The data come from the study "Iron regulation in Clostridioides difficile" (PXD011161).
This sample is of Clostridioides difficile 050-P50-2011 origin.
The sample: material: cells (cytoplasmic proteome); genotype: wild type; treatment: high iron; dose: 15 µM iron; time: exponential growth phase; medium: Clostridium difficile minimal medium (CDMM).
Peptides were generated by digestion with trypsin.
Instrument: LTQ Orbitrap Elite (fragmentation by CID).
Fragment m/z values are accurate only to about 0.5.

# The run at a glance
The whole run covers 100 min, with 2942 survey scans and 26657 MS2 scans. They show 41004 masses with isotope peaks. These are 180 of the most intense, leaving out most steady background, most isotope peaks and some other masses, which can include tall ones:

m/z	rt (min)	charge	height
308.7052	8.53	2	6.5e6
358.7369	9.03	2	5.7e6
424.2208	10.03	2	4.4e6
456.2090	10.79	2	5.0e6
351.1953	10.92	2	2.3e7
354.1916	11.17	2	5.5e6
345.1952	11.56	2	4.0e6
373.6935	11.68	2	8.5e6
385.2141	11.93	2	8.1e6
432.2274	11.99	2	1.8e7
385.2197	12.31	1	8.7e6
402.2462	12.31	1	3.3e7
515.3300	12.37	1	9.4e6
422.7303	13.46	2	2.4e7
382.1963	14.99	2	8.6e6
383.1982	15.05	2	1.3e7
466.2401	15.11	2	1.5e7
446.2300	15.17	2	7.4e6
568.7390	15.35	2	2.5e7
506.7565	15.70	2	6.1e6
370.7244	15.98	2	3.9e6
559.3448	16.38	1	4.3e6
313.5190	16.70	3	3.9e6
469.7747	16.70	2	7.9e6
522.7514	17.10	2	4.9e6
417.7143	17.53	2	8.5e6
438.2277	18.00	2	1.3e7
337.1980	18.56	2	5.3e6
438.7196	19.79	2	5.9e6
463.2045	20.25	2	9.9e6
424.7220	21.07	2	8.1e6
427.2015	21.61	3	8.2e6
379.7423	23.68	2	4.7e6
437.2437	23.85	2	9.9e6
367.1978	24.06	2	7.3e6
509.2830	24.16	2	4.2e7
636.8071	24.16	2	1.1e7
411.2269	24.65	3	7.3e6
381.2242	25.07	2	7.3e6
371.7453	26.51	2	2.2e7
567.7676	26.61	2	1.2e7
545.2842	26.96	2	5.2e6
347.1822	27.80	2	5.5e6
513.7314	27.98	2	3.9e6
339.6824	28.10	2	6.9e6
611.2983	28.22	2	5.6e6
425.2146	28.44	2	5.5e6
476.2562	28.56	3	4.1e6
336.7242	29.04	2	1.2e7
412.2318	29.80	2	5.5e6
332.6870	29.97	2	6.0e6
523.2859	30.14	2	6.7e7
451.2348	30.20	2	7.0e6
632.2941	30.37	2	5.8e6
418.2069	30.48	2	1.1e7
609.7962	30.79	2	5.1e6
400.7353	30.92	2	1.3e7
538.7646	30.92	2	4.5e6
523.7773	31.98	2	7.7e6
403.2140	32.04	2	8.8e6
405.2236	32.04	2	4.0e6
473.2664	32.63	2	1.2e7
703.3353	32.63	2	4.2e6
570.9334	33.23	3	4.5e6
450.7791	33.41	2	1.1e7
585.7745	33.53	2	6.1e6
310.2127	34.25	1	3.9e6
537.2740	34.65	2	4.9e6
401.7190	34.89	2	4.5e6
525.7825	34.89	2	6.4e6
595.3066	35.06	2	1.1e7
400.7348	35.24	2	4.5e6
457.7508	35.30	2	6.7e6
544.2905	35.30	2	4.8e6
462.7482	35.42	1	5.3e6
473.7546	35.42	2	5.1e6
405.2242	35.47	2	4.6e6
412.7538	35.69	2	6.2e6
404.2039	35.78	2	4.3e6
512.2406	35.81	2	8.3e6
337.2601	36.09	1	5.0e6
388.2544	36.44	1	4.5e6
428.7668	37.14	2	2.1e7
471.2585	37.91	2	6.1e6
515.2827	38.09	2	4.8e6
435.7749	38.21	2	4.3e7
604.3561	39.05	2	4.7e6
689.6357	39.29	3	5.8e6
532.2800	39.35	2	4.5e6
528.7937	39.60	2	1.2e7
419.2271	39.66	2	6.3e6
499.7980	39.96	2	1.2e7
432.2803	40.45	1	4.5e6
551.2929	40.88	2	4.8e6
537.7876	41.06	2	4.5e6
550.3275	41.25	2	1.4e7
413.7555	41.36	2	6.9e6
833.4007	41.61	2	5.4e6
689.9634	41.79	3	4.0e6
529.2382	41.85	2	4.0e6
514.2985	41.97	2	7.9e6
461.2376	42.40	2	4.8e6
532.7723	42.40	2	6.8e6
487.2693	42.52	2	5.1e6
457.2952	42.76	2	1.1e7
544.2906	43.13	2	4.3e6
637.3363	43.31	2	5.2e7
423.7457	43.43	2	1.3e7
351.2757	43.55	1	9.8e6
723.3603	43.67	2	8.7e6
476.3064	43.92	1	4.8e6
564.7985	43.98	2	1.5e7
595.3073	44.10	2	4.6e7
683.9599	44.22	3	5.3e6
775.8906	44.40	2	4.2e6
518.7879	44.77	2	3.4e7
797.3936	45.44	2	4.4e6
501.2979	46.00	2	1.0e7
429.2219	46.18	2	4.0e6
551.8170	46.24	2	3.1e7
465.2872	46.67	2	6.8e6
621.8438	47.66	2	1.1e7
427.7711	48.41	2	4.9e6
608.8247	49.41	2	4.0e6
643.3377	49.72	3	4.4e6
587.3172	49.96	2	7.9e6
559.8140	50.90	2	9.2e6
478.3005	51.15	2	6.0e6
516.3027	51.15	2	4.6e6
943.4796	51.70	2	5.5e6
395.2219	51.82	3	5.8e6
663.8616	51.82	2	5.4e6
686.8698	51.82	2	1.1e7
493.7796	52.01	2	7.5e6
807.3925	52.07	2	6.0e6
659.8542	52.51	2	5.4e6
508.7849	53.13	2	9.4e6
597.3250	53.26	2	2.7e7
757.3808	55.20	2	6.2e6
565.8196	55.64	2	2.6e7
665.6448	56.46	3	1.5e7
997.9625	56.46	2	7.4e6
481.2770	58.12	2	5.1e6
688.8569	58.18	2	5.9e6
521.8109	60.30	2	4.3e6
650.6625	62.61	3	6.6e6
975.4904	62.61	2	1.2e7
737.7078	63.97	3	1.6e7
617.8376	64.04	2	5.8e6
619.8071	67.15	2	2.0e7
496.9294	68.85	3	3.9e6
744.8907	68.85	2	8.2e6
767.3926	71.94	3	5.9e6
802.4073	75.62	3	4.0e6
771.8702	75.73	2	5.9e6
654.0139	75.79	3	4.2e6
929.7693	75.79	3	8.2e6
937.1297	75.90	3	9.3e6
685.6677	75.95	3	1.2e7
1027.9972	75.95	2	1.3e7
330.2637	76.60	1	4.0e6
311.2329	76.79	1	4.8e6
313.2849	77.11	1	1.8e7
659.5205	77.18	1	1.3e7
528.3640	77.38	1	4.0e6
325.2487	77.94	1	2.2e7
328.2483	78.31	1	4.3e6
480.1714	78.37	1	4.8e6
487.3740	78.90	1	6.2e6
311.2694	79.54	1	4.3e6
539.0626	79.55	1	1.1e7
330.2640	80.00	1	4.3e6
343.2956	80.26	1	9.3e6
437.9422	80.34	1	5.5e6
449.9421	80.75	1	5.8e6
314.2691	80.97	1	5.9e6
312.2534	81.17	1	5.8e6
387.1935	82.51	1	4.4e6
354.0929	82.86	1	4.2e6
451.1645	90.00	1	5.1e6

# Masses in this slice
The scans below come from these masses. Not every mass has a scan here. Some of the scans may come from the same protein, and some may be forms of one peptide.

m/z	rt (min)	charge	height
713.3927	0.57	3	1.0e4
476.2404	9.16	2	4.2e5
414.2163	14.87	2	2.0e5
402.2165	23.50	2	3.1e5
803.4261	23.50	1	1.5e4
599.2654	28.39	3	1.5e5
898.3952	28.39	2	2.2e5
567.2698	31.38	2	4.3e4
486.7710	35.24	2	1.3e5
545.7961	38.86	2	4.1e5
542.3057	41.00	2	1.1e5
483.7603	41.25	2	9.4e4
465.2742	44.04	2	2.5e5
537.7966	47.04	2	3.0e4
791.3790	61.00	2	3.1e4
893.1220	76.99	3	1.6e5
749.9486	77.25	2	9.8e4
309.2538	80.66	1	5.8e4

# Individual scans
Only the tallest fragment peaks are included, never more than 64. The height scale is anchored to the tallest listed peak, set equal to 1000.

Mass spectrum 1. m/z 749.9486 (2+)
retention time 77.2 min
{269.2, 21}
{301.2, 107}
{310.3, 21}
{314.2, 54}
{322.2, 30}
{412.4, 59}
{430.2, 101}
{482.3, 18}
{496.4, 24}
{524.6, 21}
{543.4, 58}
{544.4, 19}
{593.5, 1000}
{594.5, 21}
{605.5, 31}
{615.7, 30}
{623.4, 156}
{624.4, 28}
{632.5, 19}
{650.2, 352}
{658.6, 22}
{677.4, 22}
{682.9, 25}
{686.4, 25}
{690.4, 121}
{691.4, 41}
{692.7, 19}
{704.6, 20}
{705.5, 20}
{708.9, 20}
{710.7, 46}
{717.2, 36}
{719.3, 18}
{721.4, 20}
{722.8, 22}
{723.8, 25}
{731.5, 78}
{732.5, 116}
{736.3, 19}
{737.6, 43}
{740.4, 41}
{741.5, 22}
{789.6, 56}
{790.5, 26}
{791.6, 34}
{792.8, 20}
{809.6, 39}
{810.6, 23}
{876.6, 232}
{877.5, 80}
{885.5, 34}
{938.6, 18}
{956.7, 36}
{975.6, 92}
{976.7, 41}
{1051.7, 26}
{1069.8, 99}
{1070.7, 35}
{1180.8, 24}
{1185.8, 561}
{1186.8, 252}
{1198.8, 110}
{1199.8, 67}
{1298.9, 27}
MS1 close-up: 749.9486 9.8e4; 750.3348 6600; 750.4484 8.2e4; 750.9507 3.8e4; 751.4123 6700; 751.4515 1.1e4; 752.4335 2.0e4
Candidate: SLLPLVSVFIEPGK - 99%
Fragment assignments: y3 = 301.2; b3 = 314.2; y4-H2O = 412.4; y4 = 430.2; a5 = 496.4; b5 = 524.6; y5 = 543.4; y5 13C = 544.4; y11^2+ = 593.5; b6-H2O = 605.5; b6 = 623.4; b6 13C = 624.4; y12^2+ = 650.2; y6 = 690.4; y6 13C = 691.4; b7 = 710.7; y7 = 789.6; y7 13C = 790.5; b8-H2O = 791.6; b8 = 809.6; b8 13C = 810.6; y8 = 876.6; y8 13C = 877.5; b9 = 956.7; y9 = 975.6; y9 13C = 976.7; b10-H2O = 1051.7; b10 = 1069.8; b11-H2O = 1180.8; y11 = 1185.8; y11 13C = 1186.8; b11 = 1198.8; b11 13C = 1199.8; y12 = 1298.9

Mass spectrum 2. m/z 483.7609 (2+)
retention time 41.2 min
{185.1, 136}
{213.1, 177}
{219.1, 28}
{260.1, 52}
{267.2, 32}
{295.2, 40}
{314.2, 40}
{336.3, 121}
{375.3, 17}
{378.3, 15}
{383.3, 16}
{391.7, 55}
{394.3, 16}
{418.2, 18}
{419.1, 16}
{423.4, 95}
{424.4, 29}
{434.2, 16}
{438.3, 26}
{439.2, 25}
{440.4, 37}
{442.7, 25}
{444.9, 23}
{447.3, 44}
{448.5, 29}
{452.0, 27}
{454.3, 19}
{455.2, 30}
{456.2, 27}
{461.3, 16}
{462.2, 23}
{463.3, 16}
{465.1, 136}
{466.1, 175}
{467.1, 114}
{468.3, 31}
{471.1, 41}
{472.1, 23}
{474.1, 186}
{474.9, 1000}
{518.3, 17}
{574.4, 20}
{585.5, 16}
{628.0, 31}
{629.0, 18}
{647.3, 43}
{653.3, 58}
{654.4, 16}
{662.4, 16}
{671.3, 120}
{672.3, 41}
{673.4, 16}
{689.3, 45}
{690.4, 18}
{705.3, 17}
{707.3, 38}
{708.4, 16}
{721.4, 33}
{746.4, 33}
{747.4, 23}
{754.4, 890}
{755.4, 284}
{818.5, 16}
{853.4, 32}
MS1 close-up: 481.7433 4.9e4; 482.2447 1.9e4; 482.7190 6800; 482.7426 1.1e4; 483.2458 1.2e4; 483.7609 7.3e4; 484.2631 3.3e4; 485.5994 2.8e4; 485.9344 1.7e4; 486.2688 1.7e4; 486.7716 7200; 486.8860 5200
Candidate: IVTYDDLK - 95%
Fragment assignments: a2 = 185.1; b2 = 213.1; y2 = 260.1; b3 = 314.2; precursor-H2O^2+ = 474.9; y5 = 653.3; y5 13C = 654.4; b6-H2O = 689.3; b6-H2O 13C = 690.4; b6 = 707.3; b6 13C = 708.4; y6 = 754.4; y6 13C = 755.4; y7 = 853.4

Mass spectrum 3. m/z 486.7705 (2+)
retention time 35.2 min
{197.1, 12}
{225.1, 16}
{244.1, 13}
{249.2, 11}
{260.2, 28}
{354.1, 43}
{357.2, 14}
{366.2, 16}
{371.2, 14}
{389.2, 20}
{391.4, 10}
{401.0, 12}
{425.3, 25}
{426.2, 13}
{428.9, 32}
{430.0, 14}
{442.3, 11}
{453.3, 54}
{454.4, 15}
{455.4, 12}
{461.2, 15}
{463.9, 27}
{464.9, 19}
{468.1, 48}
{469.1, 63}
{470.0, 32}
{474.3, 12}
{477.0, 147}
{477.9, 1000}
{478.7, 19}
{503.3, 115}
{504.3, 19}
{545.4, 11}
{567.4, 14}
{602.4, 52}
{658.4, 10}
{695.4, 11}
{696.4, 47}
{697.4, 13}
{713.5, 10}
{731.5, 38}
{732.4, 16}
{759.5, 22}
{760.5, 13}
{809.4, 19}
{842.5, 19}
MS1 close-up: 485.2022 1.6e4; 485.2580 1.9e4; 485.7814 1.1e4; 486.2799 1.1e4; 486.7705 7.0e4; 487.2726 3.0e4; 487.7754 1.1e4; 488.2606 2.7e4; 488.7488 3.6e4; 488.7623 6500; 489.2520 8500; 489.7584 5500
Candidate: QLEVNEIK - 99%
Fragment assignments: y2 = 260.2; b3-NH3 = 354.1; b4-NH3 = 453.3; b4-NH3 13C = 454.4; precursor-H2O^2+ = 477.9; y4 = 503.3; y4 13C = 504.3; y5 = 602.4; b6-NH3 = 696.4; b6-NH3 13C = 697.4; y6 = 731.5; y6 13C = 732.4

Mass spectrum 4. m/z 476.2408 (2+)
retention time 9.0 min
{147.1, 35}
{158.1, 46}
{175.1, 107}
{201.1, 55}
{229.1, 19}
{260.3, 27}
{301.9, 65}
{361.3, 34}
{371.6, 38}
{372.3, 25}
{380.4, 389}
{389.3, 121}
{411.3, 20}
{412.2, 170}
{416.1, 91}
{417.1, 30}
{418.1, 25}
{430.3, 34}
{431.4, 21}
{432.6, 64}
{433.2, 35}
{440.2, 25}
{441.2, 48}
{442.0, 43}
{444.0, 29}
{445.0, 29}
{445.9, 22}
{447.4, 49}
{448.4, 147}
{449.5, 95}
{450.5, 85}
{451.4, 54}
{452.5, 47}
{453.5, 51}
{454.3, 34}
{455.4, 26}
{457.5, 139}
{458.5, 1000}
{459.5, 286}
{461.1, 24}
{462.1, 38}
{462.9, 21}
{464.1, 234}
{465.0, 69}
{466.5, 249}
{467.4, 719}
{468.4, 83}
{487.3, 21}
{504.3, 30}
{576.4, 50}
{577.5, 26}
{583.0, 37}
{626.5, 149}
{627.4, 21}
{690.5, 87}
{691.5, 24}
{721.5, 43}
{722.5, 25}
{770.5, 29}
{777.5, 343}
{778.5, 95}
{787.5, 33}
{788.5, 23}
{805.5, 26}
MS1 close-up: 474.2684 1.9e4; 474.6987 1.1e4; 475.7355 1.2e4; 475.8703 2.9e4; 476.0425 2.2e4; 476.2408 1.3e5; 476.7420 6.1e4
Candidate: SSSNQSTIK - 99%
Fragment assignments: b2 = 175.1; y2 = 260.3; y3 = 361.3; y7-H2O^2+ = 380.4; y7^2+ = 389.3; y4-H2O = 430.3; y4 = 448.4; precursor-H2O^2+ = 467.4; b5-NH3 = 487.3; b5 = 504.3; y5 = 576.4; y5 13C = 577.5; y6 = 690.5; y6 13C = 691.5; y7 = 777.5; y7 13C = 778.5; b8-H2O = 787.5; b8 = 805.5

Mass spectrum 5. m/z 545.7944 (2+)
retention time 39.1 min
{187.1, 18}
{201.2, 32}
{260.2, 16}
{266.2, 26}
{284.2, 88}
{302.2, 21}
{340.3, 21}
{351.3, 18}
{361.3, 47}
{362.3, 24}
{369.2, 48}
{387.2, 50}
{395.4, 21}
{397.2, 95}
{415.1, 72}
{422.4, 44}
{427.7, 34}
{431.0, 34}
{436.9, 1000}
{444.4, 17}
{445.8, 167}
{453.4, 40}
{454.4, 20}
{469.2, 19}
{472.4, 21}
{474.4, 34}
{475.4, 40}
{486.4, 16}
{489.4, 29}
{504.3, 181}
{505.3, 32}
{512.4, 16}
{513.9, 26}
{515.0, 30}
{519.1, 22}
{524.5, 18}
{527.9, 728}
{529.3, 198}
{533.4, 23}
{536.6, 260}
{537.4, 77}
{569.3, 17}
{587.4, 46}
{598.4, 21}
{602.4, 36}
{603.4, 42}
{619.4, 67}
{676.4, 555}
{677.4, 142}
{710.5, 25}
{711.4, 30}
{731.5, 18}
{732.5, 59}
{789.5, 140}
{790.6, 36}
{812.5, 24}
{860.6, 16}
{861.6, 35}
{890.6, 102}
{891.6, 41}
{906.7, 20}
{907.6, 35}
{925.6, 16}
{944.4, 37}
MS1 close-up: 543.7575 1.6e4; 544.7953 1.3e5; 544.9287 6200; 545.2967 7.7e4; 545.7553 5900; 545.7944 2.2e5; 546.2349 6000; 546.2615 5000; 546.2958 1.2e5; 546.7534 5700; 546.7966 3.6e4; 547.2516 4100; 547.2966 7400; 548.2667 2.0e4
Candidate: LSTIGDPM[Oxidation]IK - 99%
Fragment assignments: b2 = 201.2; y2 = 260.2; b3-H2O = 284.2; b3 = 302.2; a4 = 387.2; b4-H2O = 397.2; y8-H2O^2+ = 436.9; y8^2+ = 445.8; b5 = 472.4; y4 = 504.3; y4 13C = 505.3; precursor-H2O^2+ = 536.6; b6 = 587.4; y5-NH3 = 602.4; y5 = 619.4; y6 = 676.4; y6 13C = 677.4; y7 = 789.5; y7 13C = 790.6; y8 = 890.6; y8 13C = 891.6; b9 = 944.4

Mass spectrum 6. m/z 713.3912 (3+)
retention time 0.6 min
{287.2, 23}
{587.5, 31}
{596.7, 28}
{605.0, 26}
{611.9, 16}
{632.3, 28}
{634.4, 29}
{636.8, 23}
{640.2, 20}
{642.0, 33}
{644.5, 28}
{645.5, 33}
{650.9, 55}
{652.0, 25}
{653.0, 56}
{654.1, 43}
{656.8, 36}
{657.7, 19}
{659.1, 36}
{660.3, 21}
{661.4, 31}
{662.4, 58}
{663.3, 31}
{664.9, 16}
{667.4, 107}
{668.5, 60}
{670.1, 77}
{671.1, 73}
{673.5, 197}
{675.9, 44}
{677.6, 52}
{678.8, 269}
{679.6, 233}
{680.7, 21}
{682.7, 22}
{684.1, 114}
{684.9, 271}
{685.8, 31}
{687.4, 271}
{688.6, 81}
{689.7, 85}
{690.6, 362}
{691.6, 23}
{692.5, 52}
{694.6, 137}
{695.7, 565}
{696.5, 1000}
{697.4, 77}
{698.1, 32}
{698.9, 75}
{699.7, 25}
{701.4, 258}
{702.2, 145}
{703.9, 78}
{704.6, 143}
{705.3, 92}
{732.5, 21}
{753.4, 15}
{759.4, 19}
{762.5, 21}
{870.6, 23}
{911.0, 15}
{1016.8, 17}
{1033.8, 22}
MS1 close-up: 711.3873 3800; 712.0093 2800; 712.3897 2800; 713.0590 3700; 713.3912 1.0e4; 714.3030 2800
Candidate: no confident match

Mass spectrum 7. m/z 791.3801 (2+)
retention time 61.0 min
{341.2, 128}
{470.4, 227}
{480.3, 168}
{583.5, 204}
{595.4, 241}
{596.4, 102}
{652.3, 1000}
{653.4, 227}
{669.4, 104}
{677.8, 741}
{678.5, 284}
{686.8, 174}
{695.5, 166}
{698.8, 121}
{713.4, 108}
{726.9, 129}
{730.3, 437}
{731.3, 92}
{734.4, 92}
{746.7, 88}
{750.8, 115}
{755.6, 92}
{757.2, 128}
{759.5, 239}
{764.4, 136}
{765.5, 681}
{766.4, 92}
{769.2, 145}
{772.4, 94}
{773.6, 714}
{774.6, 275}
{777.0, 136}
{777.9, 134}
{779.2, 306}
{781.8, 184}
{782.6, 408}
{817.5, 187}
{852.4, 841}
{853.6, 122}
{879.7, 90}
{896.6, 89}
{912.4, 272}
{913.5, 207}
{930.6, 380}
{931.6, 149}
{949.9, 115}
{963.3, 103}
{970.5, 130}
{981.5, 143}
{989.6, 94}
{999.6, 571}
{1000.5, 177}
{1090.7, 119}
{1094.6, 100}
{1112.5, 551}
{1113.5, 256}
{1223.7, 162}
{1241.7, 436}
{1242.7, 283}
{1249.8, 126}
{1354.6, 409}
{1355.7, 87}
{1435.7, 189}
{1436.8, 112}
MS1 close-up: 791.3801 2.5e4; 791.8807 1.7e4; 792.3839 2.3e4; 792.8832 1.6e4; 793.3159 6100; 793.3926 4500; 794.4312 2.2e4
Candidate: NILELM[Oxidation]SLGDM[Oxidation]ADK - 99%
Fragment assignments: b3 = 341.2; b4 = 470.4; y4 = 480.3; b5 = 583.5; y5 = 595.4; y5 13C = 596.4; y6 = 652.3; y6 13C = 653.4; y12^2+ = 677.8; b6-NH3 = 713.4; b6 = 730.3; b6 13C = 731.3; y13^2+ = 734.4; y7 = 765.5; y7 13C = 766.4; precursor-H2O^2+ = 782.6; b7 = 817.5; y8 = 852.4; y8 13C = 853.6; b8 = 930.6; b8 13C = 931.6; b9-NH3 = 970.5; y9-H2O = 981.5; y9 = 999.6; y9 13C = 1000.5; y10-H2O = 1094.6; y10 = 1112.5; y10 13C = 1113.5; y11-H2O = 1223.7; y11 = 1241.7; y11 13C = 1242.7; b11 = 1249.8; y12 = 1354.6; y12 13C = 1355.7; b13 = 1435.7; b13 13C = 1436.8

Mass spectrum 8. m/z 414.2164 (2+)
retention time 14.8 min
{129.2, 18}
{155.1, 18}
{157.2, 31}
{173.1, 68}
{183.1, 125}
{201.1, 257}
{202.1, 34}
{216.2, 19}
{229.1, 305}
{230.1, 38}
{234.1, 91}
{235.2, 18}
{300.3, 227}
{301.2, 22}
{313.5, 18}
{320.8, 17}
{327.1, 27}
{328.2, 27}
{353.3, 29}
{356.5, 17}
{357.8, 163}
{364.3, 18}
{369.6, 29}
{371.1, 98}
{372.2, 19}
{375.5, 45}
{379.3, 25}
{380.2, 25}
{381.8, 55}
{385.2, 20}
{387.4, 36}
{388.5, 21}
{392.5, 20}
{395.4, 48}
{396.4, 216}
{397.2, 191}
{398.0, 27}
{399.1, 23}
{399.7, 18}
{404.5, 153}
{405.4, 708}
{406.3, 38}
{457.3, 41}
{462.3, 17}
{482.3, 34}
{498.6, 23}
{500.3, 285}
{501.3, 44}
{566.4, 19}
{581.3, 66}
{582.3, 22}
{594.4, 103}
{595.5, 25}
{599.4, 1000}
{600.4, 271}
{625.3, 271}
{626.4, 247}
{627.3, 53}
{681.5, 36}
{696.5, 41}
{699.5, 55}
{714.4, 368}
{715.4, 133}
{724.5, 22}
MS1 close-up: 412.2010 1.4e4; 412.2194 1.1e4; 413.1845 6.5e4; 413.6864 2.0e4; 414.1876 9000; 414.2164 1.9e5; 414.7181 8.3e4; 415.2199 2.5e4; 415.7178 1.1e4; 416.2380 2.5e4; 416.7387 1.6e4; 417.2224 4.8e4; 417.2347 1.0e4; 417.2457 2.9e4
Candidate: LDVEHSK - 99%
Fragment assignments: a2 = 201.1; b2 = 229.1; y2 = 234.1; a3 = 300.3; b3 = 328.2; y3-H2O = 353.3; y6^2+ = 357.8; y3 = 371.1; y3 13C = 372.2; precursor-H2O^2+ = 405.4; b4 = 457.3; y4-H2O = 482.3; y4 = 500.3; y4 13C = 501.3; y5-H2O = 581.3; b5 = 594.4; b5 13C = 595.5; y5 = 599.4; y5 13C = 600.4; b6 = 681.5; y6-H2O = 696.5; y6 = 714.4; y6 13C = 715.4

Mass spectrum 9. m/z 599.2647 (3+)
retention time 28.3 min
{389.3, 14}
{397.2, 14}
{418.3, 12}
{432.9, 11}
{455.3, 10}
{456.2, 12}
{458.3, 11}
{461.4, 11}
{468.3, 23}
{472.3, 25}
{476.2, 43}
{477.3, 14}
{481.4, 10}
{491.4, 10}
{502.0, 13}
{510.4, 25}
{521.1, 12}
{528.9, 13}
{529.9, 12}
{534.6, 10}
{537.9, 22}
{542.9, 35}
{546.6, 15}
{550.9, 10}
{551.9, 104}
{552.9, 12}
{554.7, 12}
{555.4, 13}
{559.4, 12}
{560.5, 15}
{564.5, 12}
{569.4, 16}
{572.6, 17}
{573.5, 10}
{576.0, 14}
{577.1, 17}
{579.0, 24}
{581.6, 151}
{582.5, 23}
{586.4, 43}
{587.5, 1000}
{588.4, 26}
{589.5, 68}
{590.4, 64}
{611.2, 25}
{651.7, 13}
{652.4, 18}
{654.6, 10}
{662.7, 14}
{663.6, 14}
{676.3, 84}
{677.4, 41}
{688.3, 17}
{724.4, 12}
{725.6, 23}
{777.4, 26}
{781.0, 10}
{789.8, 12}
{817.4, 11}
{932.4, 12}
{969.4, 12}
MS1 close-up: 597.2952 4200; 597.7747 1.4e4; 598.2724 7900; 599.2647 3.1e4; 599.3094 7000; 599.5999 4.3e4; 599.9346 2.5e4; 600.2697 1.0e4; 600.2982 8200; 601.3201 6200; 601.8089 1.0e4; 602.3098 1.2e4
Candidate: ASANQSEEDSTSLEEAK - 90%
Fragment assignments: b5 = 472.3; y4 = 476.2; y4 13C = 477.3; b10^2+ = 510.4; b11-H2O^2+ = 551.9; y5 = 589.5; y6 = 676.3; y6 13C = 677.4; b14^2+ = 725.6; y7 = 777.4

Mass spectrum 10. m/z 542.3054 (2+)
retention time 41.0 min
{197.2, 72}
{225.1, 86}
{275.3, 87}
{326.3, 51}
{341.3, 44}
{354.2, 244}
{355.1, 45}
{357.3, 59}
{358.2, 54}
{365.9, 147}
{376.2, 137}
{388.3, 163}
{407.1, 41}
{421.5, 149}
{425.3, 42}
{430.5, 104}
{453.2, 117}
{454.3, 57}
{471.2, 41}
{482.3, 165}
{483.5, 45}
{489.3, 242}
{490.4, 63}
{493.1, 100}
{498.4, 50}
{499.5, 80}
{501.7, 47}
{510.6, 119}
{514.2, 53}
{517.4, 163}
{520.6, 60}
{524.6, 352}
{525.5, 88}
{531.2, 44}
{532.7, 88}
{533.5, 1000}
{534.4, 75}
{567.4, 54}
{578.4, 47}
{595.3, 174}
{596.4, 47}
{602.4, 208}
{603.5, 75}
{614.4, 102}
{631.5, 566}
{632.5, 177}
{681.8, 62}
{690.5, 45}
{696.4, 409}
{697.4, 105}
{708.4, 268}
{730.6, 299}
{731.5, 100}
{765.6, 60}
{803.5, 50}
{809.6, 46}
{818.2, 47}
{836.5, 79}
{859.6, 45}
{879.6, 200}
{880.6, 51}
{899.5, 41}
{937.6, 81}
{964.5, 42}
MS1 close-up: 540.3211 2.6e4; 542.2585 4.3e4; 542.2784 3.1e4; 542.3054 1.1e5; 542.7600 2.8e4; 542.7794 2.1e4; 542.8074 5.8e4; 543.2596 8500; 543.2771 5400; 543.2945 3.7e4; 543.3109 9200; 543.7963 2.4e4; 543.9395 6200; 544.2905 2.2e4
Candidate: [Gln->pyro-Glu]-QLEVNEIKK - 99%
Fragment assignments: a2 = 197.2; b2 = 225.1; y2 = 275.3; a3 = 326.3; b3 = 354.2; b3 13C = 355.1; y6^2+ = 365.9; y3 = 388.3; a4 = 425.3; y7^2+ = 430.5; b4 = 453.2; y4 = 517.4; precursor-H2O^2+ = 533.5; b5 = 567.4; y5-NH3 = 614.4; y5 = 631.5; y5 13C = 632.5; b6 = 696.4; b6 13C = 697.4; y7 = 859.6; b8 = 937.6

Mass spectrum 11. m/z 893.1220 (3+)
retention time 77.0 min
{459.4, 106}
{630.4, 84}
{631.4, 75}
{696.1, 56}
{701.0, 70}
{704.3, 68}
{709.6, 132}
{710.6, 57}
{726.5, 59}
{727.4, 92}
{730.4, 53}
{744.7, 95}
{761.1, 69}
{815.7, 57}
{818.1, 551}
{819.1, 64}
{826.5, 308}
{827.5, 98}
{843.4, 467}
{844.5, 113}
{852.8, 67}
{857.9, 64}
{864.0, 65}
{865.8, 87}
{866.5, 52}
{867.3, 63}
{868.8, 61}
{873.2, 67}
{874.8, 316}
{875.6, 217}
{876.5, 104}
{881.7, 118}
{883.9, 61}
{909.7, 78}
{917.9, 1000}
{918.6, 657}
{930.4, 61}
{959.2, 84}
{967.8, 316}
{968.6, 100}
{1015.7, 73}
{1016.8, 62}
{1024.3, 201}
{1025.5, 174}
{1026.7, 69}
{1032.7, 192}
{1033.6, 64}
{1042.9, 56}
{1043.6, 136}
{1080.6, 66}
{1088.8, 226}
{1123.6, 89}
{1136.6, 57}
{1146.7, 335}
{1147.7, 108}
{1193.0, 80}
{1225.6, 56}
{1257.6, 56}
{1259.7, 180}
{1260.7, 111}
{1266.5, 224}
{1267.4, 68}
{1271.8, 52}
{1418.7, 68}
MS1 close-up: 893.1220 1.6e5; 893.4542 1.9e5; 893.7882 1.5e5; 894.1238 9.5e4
Candidate: NNSSVEIVSINNFLNDPNLDALFK - 99%
Fragment assignments: y8^2+ = 459.4; y11^2+ = 630.4; b13-H2O^2+ = 701.0; b7-H2O = 726.5; b7-NH3 = 727.4; y13^2+ = 761.1; y14^2+ = 818.1; b8-NH3 = 826.5; b8-NH3 13C = 827.5; b8 = 843.4; b8 13C = 844.5; y15-H2O^2+ = 865.8; y15^2+ = 874.8; y16^2+ or y8 = 917.9; b9 = 930.4; y17^2+ = 967.8; y18^2+ = 1024.3; y9 = 1032.7; y9 13C = 1033.6; b10 = 1043.6; y19^2+ = 1088.8; y10 = 1146.7; y10 13C = 1147.7; b22^2+ = 1193.0; y11 = 1259.7; y11 13C = 1260.7; b23^2+ = 1266.5; b12 = 1271.8; b13 = 1418.7

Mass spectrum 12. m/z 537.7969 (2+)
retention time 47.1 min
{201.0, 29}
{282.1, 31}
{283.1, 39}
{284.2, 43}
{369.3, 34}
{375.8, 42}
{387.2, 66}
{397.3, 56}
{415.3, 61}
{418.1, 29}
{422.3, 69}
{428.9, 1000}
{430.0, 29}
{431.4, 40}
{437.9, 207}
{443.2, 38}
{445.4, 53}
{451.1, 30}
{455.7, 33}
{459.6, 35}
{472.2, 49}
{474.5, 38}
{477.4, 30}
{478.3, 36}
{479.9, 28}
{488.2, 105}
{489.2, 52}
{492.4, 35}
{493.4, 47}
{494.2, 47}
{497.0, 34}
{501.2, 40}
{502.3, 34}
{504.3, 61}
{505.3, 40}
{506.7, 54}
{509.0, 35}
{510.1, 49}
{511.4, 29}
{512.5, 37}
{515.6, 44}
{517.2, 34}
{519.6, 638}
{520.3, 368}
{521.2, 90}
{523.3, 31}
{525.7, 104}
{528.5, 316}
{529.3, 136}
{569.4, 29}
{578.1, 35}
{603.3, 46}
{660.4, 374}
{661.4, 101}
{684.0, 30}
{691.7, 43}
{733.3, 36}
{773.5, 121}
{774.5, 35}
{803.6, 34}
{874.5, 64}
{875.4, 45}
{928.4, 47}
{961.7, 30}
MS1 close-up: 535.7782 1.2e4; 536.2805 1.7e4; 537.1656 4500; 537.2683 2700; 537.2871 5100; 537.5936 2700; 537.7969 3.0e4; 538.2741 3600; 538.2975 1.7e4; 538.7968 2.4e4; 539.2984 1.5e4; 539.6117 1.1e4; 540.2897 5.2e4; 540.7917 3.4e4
Compared with scan 5, the neutral mass is about 15.99 Da lighter. Recurring here: that scan's b2 and b5. Moved by the same mass: that scan's b9 to 928.4, y4 to 488.2, y5 to 603.3, y6 to 660.4, y7 to 773.5.
Candidate: LSTIGDPMIK - 99%
Fragment assignments: b2 = 201.0; b3-H2O = 284.2; b4-H2O = 397.3; b4 = 415.3; y8-H2O^2+ = 428.9; y8^2+ = 437.9; b5 = 472.2; y4 = 488.2; precursor-H2O^2+ = 528.5; b6-H2O = 569.4; y5 = 603.3; y6 = 660.4; y6 13C = 661.4; y7 = 773.5; y7 13C = 774.5; y8 = 874.5; y8 13C = 875.4; b9 = 928.4; y9 = 961.7

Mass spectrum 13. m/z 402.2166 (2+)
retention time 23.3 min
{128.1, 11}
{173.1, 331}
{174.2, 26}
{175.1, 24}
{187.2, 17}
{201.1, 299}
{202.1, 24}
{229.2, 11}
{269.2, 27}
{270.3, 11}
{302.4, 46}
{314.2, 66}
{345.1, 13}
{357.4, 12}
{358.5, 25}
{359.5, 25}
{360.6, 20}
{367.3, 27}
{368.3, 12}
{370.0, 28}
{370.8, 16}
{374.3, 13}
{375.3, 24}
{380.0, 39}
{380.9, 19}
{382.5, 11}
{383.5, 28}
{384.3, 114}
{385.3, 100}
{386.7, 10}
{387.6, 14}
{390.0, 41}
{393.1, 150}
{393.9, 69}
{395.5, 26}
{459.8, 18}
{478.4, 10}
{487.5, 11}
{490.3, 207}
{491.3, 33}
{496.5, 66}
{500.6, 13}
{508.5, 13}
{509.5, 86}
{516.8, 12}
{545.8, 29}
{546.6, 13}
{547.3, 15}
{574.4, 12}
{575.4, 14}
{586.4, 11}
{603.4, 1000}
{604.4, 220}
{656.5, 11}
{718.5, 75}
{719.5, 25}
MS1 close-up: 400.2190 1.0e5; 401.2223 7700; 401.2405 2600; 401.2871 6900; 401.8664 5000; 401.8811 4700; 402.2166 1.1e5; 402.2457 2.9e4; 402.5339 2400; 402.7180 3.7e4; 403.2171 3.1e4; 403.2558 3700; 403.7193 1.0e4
Candidate: SLIDNNK - 85%
Fragment assignments: a2 = 173.1; b2 = 201.1; y5^2+ = 302.4; b3 = 314.2; y3 = 375.3; precursor-H2O^2+ = 393.1; y4 = 490.3; y4 13C = 491.3; y5 = 603.4; y5 13C = 604.4

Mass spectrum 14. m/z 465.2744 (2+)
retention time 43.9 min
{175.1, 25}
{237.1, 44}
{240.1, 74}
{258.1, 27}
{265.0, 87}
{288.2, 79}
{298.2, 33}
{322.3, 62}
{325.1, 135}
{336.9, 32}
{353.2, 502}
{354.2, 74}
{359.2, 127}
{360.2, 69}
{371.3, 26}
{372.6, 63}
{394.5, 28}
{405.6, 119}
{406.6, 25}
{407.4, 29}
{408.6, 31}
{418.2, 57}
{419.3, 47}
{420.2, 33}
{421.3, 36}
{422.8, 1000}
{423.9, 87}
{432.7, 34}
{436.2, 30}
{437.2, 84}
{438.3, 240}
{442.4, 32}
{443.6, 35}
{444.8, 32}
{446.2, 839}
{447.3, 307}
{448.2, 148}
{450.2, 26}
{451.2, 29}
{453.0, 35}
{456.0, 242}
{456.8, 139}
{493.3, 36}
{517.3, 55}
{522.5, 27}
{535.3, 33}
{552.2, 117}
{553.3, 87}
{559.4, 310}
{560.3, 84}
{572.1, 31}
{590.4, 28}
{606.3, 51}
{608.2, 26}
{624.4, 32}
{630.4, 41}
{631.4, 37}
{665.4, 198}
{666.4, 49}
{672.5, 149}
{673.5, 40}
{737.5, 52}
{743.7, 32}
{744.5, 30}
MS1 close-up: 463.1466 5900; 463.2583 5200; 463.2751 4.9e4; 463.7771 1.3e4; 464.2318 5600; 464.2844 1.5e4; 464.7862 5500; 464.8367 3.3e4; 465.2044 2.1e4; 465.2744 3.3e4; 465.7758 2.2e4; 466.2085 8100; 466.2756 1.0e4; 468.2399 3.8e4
Candidate: EQIISALR - 99%
Fragment assignments: y1 = 175.1; b2-H2O = 240.1; b2 = 258.1; y2 = 288.2; b3-H2O = 353.2; y3 = 359.2; b3 = 371.3; y4 = 446.2; y4 13C = 447.3; y5 = 559.4; y5 13C = 560.3; b6-H2O = 624.4; y6 = 672.5; y6 13C = 673.5; b7-H2O = 737.5

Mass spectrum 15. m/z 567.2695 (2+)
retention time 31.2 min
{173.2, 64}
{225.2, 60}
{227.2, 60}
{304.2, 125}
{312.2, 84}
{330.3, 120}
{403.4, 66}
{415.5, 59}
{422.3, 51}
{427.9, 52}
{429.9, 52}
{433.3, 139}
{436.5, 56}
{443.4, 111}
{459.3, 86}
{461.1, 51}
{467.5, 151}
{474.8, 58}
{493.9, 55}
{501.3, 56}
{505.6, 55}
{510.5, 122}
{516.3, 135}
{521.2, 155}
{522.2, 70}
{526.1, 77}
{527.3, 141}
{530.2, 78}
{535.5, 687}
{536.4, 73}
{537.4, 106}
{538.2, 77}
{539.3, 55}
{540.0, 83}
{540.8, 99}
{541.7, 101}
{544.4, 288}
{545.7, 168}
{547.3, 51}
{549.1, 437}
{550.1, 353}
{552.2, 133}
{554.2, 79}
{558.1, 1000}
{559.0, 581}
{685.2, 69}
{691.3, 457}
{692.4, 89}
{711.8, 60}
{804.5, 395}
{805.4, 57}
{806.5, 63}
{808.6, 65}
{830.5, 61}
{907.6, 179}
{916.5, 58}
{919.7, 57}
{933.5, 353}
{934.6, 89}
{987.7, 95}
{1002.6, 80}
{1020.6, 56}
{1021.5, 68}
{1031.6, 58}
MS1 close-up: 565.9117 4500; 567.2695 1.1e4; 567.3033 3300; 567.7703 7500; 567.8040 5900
Candidate: LSELEEEER - 99%
Fragment assignments: a2 = 173.2; y2 = 304.2; b3-H2O = 312.2; b3 = 330.3; y3 = 433.3; b4 = 443.4; y7^2+ = 467.5; y4-H2O or a5 = 544.4; precursor-H2O^2+ = 558.1; y5 = 691.3; y5 13C = 692.4; y6 = 804.5; y6 13C = 805.4; b7 = 830.5; y7-NH3 = 916.5; y7 = 933.5; y7 13C = 934.6; y8 = 1020.6

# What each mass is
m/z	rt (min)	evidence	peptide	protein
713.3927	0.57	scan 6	not assigned	-
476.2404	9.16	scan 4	SSSNQSTIK	mtlA
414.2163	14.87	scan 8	LDVEHSK	Magnesium transporter MgtE (A0A069AAB5)
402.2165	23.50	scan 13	SLIDNNK	Magnesium transporter MgtE (A0A069AAB5)
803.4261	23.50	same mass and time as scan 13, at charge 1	SLIDNNK	Magnesium transporter MgtE (A0A069AAB5)
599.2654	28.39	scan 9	ASANQSEEDSTSLEEAK	mtlA
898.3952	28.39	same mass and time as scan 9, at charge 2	ASANQSEEDSTSLEEAK	mtlA
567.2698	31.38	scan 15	LSELEEEER	Magnesium transporter MgtE (A0A069AAB5)
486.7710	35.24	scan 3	QLEVNEIK	mtlA
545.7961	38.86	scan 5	LSTIGDPM[Oxidation]IK	mtlA
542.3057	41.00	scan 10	[Gln->pyro-Glu]-QLEVNEIKK	mtlA
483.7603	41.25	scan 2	IVTYDDLK	mltG
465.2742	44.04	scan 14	EQIISALR	Magnesium transporter MgtE (A0A069AAB5)
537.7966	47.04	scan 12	LSTIGDPMIK	mtlA
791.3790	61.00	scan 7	NILELM[Oxidation]SLGDM[Oxidation]ADK	Magnesium transporter MgtE (A0A069AAB5)
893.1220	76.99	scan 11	NNSSVEIVSINNFLNDPNLDALFK	mtlA
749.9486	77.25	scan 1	SLLPLVSVFIEPGK	mtlA
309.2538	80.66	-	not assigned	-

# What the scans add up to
- Scans 1, 3, 4, 5, 9, 10, 11 and 12: 7 peptides of PTS system mannitol-specific EIICB component (mtlA, Q185K8). These scans cover residues 2-10, 52-61, 176-189, 341-357, 378-386 and 446-469 of its 474 residues.
- Scans 7, 8, 13, 14 and 15: 5 peptides of Magnesium transporter MgtE (BN1095_440094, A0A069AAB5). These scans cover residues 20-26, 85-114 and 289-296 of its 462 residues.